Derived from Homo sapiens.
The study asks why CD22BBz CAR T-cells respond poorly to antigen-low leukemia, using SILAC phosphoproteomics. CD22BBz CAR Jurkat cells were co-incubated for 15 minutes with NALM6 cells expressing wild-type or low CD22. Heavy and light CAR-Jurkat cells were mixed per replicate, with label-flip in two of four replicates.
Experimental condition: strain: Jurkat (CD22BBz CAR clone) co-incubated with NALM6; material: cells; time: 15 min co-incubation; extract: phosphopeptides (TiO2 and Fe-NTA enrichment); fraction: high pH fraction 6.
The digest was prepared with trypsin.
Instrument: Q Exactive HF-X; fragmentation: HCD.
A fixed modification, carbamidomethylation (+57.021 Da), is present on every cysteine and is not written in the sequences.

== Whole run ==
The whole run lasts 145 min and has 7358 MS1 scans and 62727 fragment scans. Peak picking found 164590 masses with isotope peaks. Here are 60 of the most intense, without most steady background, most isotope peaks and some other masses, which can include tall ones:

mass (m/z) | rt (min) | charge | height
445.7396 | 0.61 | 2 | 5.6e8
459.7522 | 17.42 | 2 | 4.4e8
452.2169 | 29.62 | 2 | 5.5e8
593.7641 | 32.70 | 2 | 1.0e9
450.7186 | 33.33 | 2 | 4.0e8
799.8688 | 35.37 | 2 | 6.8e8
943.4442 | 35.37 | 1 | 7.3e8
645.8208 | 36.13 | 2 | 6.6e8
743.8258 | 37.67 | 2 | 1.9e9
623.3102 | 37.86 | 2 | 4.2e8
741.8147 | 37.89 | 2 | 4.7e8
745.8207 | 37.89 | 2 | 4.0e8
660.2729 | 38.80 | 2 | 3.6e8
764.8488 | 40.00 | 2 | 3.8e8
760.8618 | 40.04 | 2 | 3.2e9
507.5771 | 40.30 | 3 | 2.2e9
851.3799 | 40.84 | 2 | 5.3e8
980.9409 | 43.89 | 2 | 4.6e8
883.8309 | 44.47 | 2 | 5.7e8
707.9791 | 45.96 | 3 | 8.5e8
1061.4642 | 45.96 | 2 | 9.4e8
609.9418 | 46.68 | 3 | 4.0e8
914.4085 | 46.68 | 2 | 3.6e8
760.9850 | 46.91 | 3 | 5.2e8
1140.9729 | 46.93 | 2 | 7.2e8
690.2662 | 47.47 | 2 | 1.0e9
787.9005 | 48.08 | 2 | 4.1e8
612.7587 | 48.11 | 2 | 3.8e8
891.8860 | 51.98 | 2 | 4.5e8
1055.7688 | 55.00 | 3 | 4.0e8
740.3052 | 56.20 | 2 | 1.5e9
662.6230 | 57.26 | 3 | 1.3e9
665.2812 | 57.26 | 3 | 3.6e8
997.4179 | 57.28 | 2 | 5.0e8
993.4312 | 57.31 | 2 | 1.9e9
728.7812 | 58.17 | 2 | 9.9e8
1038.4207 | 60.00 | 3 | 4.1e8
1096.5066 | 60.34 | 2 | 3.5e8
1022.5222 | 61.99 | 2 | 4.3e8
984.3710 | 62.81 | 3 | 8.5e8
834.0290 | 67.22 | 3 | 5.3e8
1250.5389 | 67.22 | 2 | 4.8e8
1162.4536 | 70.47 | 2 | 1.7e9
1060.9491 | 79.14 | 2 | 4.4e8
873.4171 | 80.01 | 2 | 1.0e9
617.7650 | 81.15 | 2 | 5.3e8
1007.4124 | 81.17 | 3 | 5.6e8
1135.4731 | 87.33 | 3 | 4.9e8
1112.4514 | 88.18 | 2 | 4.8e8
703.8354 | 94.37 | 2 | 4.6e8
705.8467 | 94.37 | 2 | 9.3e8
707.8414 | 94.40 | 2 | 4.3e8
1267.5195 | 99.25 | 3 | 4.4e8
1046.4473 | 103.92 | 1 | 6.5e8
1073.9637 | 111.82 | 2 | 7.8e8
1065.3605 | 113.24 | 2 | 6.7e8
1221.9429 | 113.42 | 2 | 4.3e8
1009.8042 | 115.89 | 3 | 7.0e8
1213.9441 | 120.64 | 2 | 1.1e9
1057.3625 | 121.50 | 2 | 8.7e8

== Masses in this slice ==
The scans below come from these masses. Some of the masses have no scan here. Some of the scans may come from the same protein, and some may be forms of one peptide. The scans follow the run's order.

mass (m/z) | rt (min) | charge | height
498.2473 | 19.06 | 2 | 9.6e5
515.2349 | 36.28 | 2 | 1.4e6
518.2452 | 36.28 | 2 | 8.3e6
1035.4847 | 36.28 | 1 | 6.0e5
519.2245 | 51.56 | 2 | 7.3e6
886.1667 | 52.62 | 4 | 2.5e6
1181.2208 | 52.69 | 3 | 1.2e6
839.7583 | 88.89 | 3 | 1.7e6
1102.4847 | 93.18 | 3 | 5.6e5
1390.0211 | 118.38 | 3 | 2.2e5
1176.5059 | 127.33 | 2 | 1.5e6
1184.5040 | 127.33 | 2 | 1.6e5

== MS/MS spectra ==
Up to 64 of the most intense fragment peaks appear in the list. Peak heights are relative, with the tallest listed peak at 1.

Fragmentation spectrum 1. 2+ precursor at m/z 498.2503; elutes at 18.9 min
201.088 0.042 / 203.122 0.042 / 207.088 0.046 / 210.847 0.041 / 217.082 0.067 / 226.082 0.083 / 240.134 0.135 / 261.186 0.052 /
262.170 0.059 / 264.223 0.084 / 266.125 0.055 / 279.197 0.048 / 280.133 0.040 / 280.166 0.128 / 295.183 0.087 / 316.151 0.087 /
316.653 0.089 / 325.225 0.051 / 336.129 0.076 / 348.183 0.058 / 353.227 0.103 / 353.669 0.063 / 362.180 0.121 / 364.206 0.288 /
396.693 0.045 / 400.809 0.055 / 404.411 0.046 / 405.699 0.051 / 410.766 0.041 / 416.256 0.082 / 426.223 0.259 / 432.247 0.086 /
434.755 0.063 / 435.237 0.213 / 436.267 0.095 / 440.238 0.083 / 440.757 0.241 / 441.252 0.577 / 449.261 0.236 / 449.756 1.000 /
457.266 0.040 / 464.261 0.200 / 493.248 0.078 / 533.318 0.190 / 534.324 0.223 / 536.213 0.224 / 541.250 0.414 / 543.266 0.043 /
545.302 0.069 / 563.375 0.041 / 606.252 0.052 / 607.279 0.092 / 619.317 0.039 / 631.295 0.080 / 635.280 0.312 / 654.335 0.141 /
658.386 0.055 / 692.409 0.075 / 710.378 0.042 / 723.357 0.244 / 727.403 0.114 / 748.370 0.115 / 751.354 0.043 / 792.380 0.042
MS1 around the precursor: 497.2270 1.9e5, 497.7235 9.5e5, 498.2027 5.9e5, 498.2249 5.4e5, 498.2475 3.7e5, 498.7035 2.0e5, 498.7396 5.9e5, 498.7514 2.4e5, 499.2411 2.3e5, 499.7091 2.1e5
Proposed peptides: {"GLS(+79.97)LEHQK(+4.03)": 0.85}
Source protein: Protein MTSS 2 (MTSS2, Q765P7)
Interpreted peaks: y6-H3PO4 2+ (364.206), p-H3PO4 2+ (449.261), b3-H3PO4 (240.134), y6-H3PO4 (727.403), y3 (416.256), y4 (545.302), y2-NH3 (262.170), y5 (658.386), y2-H2O (261.186), y2 (279.197), b6-H3PO4 (619.317)

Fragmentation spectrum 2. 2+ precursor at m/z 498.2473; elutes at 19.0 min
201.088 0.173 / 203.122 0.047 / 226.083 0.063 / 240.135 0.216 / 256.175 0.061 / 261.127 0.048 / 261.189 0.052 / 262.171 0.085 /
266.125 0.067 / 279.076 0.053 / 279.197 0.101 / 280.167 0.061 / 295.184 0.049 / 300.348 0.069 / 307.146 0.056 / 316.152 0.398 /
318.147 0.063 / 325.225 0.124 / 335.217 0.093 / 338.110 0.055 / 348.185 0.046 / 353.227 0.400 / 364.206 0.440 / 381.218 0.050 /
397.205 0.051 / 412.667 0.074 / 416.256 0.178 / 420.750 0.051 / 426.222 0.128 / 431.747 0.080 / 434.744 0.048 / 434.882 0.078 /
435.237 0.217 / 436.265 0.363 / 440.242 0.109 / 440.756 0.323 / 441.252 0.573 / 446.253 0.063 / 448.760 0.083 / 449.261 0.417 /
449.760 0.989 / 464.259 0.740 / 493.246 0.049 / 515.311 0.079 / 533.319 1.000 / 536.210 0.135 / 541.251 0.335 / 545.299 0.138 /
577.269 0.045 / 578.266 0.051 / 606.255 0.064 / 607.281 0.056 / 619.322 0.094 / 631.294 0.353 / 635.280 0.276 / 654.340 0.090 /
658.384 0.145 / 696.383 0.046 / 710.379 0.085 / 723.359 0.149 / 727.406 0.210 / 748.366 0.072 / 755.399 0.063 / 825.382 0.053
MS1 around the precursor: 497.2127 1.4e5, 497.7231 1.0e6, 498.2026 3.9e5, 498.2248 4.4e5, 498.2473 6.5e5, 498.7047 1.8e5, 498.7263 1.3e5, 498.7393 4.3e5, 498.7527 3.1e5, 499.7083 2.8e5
The same precursor as scan 1 and at about the same time. The peaks in common include scan 1's y2, y3, y4 and y5.
Proposed peptides: {"GLS(+79.97)LEHQK(+4.03)": 0.99}
Source protein: Protein MTSS 2 (MTSS2, Q765P7)
Interpreted peaks: y6-H3PO4 2+ (364.206), p-H3PO4 2+ (449.261), b3-H3PO4 (240.135), y6-H3PO4 (727.406), y3 (416.256), y5 (658.384), y4 (545.299), y2 (279.197), b6-H3PO4 (619.322), y2-NH3 (262.171), b3 (338.110), y6 (825.382), y2-H2O (261.189), y7-H3PO4 2+ (420.750)

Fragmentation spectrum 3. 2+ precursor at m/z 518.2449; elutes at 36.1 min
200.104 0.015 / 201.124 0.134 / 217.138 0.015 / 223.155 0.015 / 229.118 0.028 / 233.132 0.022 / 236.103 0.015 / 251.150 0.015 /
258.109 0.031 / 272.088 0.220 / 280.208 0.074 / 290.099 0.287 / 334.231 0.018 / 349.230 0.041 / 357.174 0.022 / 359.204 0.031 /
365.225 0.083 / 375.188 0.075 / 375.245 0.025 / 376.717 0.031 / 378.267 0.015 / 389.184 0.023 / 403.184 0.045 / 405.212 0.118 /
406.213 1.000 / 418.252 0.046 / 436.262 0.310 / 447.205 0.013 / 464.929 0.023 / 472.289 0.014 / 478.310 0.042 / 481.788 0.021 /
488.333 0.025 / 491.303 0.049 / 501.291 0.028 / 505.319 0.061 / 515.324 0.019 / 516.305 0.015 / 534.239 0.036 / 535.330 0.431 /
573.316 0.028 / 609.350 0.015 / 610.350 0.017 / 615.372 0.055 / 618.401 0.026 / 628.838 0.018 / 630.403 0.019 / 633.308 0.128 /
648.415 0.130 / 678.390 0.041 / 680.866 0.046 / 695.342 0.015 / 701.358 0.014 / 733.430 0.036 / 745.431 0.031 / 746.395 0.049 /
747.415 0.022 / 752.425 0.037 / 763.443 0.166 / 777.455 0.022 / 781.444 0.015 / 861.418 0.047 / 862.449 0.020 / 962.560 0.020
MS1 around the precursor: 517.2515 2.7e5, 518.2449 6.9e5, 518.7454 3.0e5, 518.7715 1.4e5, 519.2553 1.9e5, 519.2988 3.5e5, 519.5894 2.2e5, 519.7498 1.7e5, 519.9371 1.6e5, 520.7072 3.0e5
Proposed peptides: {"SSDIVSS(+79.97)VR(+6.02)": 0.98}
Source protein: GTPase-activating protein and VPS9 domain-containing protein 1 (GAPVD1, Q14C86)
Interpreted peaks: y5-H3PO4 (535.330), y4-H3PO4 (436.262), b3 (290.099), b3-H2O (272.088), y7-H3PO4 (763.443), int DI-CO (201.124), y6-H3PO4 (648.415), y5 (633.308), a4 (375.188), y2 (280.208), y6 (746.395), y7 (861.418), b4 (403.184), y3-H3PO4 (349.230), y4 (534.239), int DI (229.118), y3 (447.205)

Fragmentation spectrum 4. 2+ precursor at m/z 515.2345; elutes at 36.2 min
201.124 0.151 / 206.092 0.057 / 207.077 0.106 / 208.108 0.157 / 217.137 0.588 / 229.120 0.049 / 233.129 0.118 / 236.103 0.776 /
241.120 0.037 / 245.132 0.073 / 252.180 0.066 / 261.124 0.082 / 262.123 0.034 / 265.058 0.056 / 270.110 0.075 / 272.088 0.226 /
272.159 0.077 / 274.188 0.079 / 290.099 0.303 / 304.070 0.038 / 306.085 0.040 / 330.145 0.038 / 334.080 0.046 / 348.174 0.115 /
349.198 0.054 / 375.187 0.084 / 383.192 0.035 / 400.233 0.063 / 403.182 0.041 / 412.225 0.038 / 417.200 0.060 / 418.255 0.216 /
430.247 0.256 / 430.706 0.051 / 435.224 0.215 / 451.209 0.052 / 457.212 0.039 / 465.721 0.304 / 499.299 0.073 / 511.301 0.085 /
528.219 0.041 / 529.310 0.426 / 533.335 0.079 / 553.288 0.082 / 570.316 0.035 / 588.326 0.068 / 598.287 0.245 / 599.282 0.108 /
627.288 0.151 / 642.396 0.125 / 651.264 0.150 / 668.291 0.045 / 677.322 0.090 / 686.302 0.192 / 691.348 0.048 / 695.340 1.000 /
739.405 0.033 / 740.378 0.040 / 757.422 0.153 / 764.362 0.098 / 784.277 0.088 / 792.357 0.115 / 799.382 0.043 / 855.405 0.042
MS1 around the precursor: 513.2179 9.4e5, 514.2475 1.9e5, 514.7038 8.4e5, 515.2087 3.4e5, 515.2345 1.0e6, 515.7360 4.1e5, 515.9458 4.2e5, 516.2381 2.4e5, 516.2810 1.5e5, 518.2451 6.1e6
Relative to scan 3, the neutral mass is about 6.02 Da lighter. The peaks in common include that scan's b3 and b4. Moved by the same mass: that scan's y2 to 274.188, y4 to 528.219, y5 to 627.288, y6 to 740.378, y7 to 855.405.
Proposed peptides: {"SSDIVSS(+79.97)VR": 0.55, "SSDIVS(+79.97)SVR": 0.45}
Too few site-determining ions to place the modification firmly.
Source protein: GTPase-activating protein and VPS9 domain-containing protein 1 (GAPVD1, Q14C86)
Interpreted peaks under the best match: y5-H3PO4 (529.310), b3 (290.099), b3-H2O (272.088), y7-H3PO4 (757.422), y5 (627.288), y6-H3PO4 (642.396), a4 (375.187), y2 (274.188), y7 (855.405), y4 (528.219), b4 (403.182), y6 (740.378)

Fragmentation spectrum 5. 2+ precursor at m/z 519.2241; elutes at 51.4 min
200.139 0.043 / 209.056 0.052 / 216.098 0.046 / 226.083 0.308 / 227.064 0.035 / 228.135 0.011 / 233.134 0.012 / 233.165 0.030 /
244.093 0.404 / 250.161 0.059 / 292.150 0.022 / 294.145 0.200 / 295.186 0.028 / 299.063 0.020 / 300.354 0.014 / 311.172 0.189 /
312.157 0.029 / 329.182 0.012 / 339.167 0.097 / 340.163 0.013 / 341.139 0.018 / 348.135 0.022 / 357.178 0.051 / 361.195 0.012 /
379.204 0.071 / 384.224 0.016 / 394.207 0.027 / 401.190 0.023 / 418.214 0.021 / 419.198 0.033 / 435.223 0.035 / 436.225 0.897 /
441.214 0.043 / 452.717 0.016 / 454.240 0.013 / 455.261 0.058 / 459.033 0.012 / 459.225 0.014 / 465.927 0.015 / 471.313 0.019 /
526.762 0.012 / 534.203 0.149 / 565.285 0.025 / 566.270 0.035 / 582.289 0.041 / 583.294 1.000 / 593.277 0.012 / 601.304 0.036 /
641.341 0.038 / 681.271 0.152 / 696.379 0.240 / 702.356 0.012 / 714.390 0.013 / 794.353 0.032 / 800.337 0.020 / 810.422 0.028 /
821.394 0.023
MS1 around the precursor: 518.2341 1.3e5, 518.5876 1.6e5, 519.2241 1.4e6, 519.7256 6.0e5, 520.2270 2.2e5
Proposed peptides: {"ENIFGES(+79.97)R(+6.02)": 0.99}
Source protein: Protein kinase C delta type (PRKCD, Q05655)
Interpreted peaks: y5-H3PO4 (583.294), y4-H3PO4 (436.225), b2 (244.093), b2-H2O (226.083), y6-H3PO4 (696.379), y5 (681.271), y4 (534.203), b3-H2O (339.167), y3-H3PO4 (379.204), y2-H3PO4 (250.161), b3 (357.178), a2 (216.098), int NI-CO (200.139), b2-NH3 (227.064), y6 (794.353), y7-H3PO4 (810.422), y5-H3PO4 2+ (292.150), y2 (348.135), y5 2+ (341.139), a3 (329.182), int NI (228.135)

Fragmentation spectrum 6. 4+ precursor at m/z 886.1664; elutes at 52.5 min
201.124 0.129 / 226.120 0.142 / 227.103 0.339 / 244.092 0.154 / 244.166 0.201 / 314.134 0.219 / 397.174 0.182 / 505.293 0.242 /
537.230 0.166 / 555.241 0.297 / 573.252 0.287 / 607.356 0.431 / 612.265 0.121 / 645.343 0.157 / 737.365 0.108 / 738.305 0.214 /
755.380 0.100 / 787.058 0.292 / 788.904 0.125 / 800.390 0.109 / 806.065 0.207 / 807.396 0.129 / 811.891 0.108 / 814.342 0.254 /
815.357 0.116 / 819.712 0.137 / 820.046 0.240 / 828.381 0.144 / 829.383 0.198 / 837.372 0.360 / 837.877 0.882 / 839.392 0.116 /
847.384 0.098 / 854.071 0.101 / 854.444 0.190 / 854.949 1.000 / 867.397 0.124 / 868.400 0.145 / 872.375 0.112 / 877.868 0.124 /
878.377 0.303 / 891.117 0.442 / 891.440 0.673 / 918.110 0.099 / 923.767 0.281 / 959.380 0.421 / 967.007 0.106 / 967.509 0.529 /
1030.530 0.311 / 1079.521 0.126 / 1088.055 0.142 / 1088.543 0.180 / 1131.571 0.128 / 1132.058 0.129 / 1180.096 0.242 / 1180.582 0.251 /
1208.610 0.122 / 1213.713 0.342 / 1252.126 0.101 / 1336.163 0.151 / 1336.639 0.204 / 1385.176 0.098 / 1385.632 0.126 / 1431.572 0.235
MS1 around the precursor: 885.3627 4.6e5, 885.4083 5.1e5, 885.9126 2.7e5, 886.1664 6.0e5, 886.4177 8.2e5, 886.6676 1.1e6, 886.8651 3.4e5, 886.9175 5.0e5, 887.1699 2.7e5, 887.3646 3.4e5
Proposed peptides: {"SLPESTSAPASGPSDGS(+79.97)PQPCTHPPGPVK(+4.03)EPQEK(+4.03)": 0.90}
Source protein: NF-kappa-B inhibitor epsilon (NFKBIE, O00221)
Interpreted peaks: y15 2+ (854.949), y17 2+ (967.509), y11 2+ (607.356), y11 (1213.713), y19-H3PO4 2+ (1030.530), int PESTSA (573.252), y26 3+ (923.767), y22-H3PO4 2+ (1180.096), y4 (505.293), y22 3+ isotope (820.046), int PES (314.134), y17 3+ (645.343), y26-H3PO4 2+ (1336.163), y20-H3PO4 2+ (1088.055), y22 3+ (819.712), b2 (201.124), y21-H3PO4 2+ (1131.571), y19 2+ (1079.521), y23-H3PO4 2+ (1208.610), y24-H3PO4 2+ (1252.126)

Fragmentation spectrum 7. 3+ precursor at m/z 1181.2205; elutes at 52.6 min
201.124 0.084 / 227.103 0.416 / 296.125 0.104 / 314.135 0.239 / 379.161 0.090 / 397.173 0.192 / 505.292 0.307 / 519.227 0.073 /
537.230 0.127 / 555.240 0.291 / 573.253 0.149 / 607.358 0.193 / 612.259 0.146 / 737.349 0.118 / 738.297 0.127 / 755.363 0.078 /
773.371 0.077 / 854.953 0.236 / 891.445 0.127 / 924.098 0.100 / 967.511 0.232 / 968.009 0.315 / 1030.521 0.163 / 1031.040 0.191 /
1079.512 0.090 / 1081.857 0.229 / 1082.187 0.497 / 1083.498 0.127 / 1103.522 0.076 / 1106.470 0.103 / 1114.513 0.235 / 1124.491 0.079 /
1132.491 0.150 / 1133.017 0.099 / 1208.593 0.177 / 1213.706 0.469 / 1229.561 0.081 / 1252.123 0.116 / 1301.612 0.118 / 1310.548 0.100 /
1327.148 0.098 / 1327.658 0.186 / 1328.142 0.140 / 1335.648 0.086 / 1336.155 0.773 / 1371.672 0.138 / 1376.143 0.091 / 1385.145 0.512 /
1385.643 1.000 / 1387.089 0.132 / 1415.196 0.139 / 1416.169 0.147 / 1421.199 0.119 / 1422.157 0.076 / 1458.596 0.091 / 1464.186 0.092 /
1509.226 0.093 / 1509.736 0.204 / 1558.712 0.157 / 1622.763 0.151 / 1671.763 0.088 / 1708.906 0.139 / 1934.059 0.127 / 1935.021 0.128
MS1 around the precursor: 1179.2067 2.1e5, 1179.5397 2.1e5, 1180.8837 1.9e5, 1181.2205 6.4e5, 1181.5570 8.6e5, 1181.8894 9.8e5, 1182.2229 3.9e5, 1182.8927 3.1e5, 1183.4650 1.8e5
Same neutral mass as scan 6, at another charge and at about the same time. Recurring here: scan 6's b2, y4, y11, y11 2+, y15 2+, y17 2+ and y19 2+.
Proposed peptides: {"SLPESTSAPASGPSDGS(+79.97)PQPCTHPPGPVK(+4.03)EPQEK(+4.03)": 0.90}
Source protein: NF-kappa-B inhibitor epsilon (NFKBIE, O00221)
Interpreted peaks: y26 2+ isotope (1385.643), y26-H3PO4 2+ (1336.155), y26 2+ (1385.145), y11 (1213.706), y17 2+ isotope (968.009), y4 (505.292), int PES (314.135), y15 2+ (854.953), y32 3+ (1114.513), y17 2+ (967.511), y30-H3PO4 2+ isotope (1509.736), y11 2+ (607.358), y23-H3PO4 2+ (1208.593), y19-H3PO4 2+ (1030.521), b31-H2O 2+ (1558.712), y31 2+ (1622.763), int PESTSA (573.253), y28-H3PO4 2+ (1415.196), y15 (1708.906), y27-H3PO4 2+ (1371.672), y24-H3PO4 2+ (1252.123), int PES-H2O (296.125), y30-H3PO4 2+ (1509.226), y28 2+ (1464.186), y26-H2O 2+ (1376.143), y19 2+ (1079.512), b2 (201.124), b8-H2O (755.363), b8 (773.371)

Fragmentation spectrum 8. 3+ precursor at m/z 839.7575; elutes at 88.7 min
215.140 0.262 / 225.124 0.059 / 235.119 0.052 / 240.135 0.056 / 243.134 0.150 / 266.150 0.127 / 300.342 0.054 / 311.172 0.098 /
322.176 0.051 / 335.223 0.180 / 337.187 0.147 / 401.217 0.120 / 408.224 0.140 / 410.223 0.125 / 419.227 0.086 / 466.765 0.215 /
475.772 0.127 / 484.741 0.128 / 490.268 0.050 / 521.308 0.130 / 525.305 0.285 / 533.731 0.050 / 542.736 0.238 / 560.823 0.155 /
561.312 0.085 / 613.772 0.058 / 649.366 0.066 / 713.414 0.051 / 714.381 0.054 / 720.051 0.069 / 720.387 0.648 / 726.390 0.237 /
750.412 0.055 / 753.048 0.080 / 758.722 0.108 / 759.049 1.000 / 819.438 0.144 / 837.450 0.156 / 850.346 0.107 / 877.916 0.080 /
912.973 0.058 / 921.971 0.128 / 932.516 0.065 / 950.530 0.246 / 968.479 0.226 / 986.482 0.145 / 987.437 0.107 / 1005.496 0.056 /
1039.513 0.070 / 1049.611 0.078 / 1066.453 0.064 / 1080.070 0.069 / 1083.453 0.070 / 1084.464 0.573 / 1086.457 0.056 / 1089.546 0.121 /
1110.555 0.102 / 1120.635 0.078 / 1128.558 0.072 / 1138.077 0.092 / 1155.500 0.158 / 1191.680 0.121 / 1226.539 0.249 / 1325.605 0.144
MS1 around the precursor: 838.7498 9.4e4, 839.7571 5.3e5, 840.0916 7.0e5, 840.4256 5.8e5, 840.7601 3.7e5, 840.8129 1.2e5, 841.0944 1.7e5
Proposed peptides: {"ELPPAAAIGATSLVAAPHSSSSS(+79.97)PSK(+4.03)": 0.35, "ELPPAAAIGATSLVAAPHS(+79.97)SSSSPSK(+4.03)": 0.15, "ELPPAAAIGATSLVAAPHSSS(+79.97)SSPSK(+4.03)": 0.15, "ELPPAAAIGATSLVAAPHSS(+79.97)SSSPSK(+4.03)": 0.10}
Too few site-determining ions to place the modification firmly.
Source protein: GTPase-activating protein and VPS9 domain-containing protein 1 (GAPVD1, Q14C86), if the peptide is right
Interpreted peaks under the best match: y24 3+ (759.049), y10 (1084.464), a2 (215.140), y12 (1226.539), y10 2+ (542.736), y3 (335.223), y11 (1155.500), b2 (243.134), int PPAA (337.187), y10-H3PO4 (986.482), y13 (1325.605), int PPAAA (408.224), int PPAAAI (521.308), int PPA (266.150), y23 2+ (1089.546), y8 (850.346), int PAAA (311.172), y24 2+ (1138.077), b4-H2O (419.227), y18 2+ (877.916), y12-H3PO4 (1128.558), y10-H2O (1066.453), b2-H2O (225.124), y12 2+ (613.772), y21 2+ (1005.496), int PAA (240.135), y15-H3PO4 2+ (714.381), b3-H2O (322.176), b5-H2O (490.268), y10-H2O 2+ (533.731)

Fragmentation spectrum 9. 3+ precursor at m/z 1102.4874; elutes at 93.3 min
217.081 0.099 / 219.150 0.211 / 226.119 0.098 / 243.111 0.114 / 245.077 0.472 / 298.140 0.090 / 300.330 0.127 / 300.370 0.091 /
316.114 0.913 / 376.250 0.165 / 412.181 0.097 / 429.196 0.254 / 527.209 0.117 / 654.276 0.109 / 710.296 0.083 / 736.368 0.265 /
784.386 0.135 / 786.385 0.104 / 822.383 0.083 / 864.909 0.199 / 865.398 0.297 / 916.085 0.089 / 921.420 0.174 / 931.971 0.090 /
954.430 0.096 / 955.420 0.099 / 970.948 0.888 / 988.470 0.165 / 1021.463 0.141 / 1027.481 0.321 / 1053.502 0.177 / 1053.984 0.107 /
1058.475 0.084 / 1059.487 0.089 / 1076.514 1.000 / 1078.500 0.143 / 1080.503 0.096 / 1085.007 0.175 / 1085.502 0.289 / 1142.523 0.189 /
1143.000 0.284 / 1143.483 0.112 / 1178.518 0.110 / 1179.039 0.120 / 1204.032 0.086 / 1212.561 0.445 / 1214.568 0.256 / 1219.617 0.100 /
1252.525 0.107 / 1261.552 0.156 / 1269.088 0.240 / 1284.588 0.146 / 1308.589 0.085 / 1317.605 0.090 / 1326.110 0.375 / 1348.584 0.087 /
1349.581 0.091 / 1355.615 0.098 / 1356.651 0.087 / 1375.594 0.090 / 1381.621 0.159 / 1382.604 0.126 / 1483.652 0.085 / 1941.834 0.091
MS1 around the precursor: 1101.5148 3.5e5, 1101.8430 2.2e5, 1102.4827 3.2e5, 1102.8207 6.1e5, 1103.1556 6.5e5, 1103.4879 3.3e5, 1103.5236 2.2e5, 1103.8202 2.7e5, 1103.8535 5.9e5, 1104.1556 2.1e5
Proposed peptides: {"DEALQNIS(+79.97)ADDLPDSASQAAHPQDSAFSYR(+6.02)": 0.99}
Source protein: GTPase-activating protein and VPS9 domain-containing protein 1 (GAPVD1, Q14C86)
Interpreted peaks: y9 (1076.514), b3 (316.114), y18 2+ (970.948), b2 (245.077), y23-H3PO4 2+ (1212.561), y25-H3PO4 2+ (1326.110), y19 2+ (1027.481), y20 2+ isotope (1085.502), y6 (736.368), b4 (429.196), y24-H3PO4 2+ (1269.088), y16 2+ (864.909), y21 2+ (1142.523), y20 2+ (1085.007), y23 2+ (1261.552), y11 (1284.588), b7 (784.386), b23-H3PO4 2+ (1179.039), int QN (243.111), b6-NH3 (654.276), y23-H2O 2+ (1252.525), a2 (217.081), int PQ (226.119), y9-NH3 (1059.487)

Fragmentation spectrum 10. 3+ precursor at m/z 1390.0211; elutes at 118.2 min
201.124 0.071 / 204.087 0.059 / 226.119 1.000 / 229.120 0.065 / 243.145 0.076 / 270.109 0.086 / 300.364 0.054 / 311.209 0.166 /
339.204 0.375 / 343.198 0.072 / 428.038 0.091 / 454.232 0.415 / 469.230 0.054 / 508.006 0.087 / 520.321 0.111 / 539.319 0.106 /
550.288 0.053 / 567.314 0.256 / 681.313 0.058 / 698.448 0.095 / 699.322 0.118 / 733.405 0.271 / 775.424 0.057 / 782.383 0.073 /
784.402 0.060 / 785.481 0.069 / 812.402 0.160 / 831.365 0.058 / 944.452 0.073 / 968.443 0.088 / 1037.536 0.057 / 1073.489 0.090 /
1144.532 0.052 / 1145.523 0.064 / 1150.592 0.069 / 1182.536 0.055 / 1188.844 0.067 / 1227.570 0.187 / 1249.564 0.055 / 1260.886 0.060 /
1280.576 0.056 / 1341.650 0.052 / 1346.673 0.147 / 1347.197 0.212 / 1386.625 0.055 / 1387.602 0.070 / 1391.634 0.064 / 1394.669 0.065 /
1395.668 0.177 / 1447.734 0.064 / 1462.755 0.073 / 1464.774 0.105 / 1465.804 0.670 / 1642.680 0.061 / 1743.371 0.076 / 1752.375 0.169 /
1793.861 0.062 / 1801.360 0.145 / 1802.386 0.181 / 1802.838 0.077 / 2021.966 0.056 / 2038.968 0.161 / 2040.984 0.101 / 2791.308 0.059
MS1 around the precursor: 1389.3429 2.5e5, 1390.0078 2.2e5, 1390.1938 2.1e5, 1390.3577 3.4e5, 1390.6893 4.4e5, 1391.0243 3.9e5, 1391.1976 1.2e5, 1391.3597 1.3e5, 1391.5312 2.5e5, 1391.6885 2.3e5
Proposed peptides: {"DLPQIPLEETELPGQGESFQIEAT(+79.97)PPETQQSPHLSLK(+4.03)": 0.35, "DLPQIPLEETELPGQGES(+79.97)FQIEATPPETQQSPHLSLK(+4.03)": 0.25}
Too few site-determining ions to place the modification firmly.
Source protein: Isoform 3 of Shugoshin 1 (SGO1, Q5FBB7-3), if the peptide is right
Interpreted peaks under the best match: y13 (1465.804), b4 (454.232), int LPQ (339.204), y13 2+ (733.405), b5 (567.314), y25 2+ (1395.668), y32-H3PO4 2+ (1752.375), y25-H3PO4 2+ (1346.673), y32 2+ (1801.360), int PLEETE (699.322), a5 (539.319), y6 (698.448), a2 (201.124), y7 (785.481), b2 (229.120), int PLEE (469.230), b5-NH3 (550.288)

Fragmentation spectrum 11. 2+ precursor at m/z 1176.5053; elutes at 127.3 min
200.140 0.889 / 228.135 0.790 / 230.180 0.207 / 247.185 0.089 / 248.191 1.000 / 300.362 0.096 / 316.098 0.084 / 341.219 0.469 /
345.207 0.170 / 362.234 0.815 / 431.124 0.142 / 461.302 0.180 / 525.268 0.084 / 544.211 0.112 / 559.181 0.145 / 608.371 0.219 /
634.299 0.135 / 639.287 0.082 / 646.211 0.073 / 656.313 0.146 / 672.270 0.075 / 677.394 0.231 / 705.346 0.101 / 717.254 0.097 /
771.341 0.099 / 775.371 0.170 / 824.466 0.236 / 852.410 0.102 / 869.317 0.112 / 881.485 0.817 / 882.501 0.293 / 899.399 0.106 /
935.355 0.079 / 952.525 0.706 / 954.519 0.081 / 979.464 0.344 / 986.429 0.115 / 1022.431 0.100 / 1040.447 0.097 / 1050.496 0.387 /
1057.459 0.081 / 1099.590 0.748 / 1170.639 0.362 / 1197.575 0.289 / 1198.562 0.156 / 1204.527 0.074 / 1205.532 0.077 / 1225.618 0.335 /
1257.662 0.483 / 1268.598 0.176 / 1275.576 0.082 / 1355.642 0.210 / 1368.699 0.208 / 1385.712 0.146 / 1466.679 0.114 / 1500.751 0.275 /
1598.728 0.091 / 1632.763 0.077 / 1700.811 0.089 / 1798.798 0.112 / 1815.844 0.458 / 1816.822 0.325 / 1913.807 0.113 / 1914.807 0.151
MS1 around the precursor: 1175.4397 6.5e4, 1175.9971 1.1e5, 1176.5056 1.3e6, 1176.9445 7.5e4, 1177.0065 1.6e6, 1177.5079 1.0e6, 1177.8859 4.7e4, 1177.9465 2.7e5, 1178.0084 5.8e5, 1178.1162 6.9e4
Proposed peptides: {"NLIDS(+79.97)MDQSAFAGFS(+79.97)FVNPK(+4.03)": 0.99}
Source protein: Protein kinase C delta type (PRKCD, Q05655)
Interpreted peaks: y2 (248.191), a2 (200.140), y8-H3PO4 (881.485), y3 (362.234), b2 (228.135), y10-H3PO4 (1099.590), y9-H3PO4 (952.525), y12-H3PO4 (1257.662), b3 (341.219), y9 (1050.496), y11-H3PO4 (1170.639), y8 (979.464), y10 (1197.575), y14-H3PO4 (1500.751), y7-H3PO4 (824.466), y6-H3PO4 (677.394), y5 (608.371), y12 (1355.642), y2-H2O (230.180), y4 (461.302), y11 (1268.598), y6 (775.371), y3-NH3 (345.207), y17-H3PO4 isotope (1914.807), b6-H3PO4 (656.313), y13-H3PO4 (1385.712), b9-H3PO4 (986.429), y13-NH3 (1466.679), y17-H3PO4 (1913.807), y16-H3PO4 (1798.798), b7 (869.317), b8-H3PO4 (899.399), b7-H3PO4 (771.341), y14 (1598.728), b5-H3PO4 (525.268), b12-H3PO4 (1275.576), b10-H3PO4 (1057.459), b11-H3PO4 isotope (1205.532), b11-H3PO4 (1204.527)

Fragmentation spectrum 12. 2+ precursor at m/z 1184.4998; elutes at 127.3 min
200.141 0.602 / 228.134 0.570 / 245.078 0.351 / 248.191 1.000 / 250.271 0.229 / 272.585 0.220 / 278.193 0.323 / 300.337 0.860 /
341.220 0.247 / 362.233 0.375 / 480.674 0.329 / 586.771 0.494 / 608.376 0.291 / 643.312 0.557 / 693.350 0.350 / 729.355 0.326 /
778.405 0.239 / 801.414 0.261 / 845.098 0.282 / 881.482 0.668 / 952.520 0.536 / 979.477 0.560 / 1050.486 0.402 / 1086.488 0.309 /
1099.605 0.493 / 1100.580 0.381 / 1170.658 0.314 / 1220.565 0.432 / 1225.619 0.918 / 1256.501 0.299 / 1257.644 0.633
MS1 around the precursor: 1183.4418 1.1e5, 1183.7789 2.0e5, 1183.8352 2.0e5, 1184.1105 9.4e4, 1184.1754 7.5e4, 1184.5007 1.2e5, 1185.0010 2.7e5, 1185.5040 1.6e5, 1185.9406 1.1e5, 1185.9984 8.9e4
Relative to scan 11, the neutral mass is about 15.99 Da heavier. Recurring here: that scan's b2, b3, y2, y3, y5, y8 and y9.
Proposed peptides: {"NLIDS(+79.97)M(+15.99)DQSAFAGFS(+79.97)FVNPK(+4.03)": 0.85, "NLIDSM(+15.99)DQS(+79.97)AFAGFS(+79.97)FVNPK(+4.03)": 0.10}
Too few site-determining ions to place the modification firmly.
Source protein: Protein kinase C delta type (PRKCD, Q05655)
Interpreted peaks under the best match: y2 (248.191), y8-H3PO4 (881.482), y12-H3PO4 (1257.644), a2 (200.141), b2 (228.134), y8 (979.477), y9-H3PO4 (952.520), y10-H3PO4 (1099.605), y9 (1050.486), y3 (362.233), y13-H3PO4 2+ (693.350), y5 (608.376), b3 (341.220)

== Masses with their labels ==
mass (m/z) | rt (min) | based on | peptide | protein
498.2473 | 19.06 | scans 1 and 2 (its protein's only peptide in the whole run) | GLS(+79.97)LEHQK(+4.03) | MTSS2 (rests on one peptide)
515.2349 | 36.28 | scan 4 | SSDIVSS(+79.97)VR (site uncertain) | GAPVD1
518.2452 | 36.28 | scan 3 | SSDIVSS(+79.97)VR(+6.02) | GAPVD1
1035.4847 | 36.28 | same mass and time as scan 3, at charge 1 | SSDIVSS(+79.97)VR(+6.02) | GAPVD1
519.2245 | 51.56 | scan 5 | ENIFGES(+79.97)R(+6.02) | PRKCD
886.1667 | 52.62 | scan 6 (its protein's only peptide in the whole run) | SLPESTSAPASGPSDGS(+79.97)PQPCTHPPGPVK(+4.03)EPQEK(+4.03) | NFKBIE (rests on one peptide)
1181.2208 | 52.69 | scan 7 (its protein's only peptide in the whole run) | SLPESTSAPASGPSDGS(+79.97)PQPCTHPPGPVK(+4.03)EPQEK(+4.03) | NFKBIE (rests on one peptide)
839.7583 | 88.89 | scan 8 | ELPPAAAIGATSLVAAPHSSSSS(+79.97)PSK(+4.03) (only a guess) | GAPVD1, if the peptide is right
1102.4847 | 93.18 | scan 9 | DEALQNIS(+79.97)ADDLPDSASQAAHPQDSAFSYR(+6.02) | GAPVD1
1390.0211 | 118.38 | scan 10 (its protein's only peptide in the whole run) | DLPQIPLEETELPGQGESFQIEAT(+79.97)PPETQQSPHLSLK(+4.03) (only a guess) | SGO1, if the peptide is right (rests on one peptide)
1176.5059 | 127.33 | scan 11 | NLIDS(+79.97)MDQSAFAGFS(+79.97)FVNPK(+4.03) | PRKCD
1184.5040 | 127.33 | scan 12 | NLIDS(+79.97)M(+15.99)DQSAFAGFS(+79.97)FVNPK(+4.03) (site uncertain) | PRKCD

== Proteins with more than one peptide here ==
- Scans 3, 4 and 9: 2 peptides of GTPase-activating protein and VPS9 domain-containing protein 1 (GAPVD1, Q14C86). These scans cover residues 902-910 and 1089-1118 of its 1478 residues. Scan 8 may belong here too.
- Scans 5, 11 and 12: 2 peptides of Protein kinase C delta type (PRKCD, Q05655). These scans cover residues 497-504 and 650-669 of its 676 residues.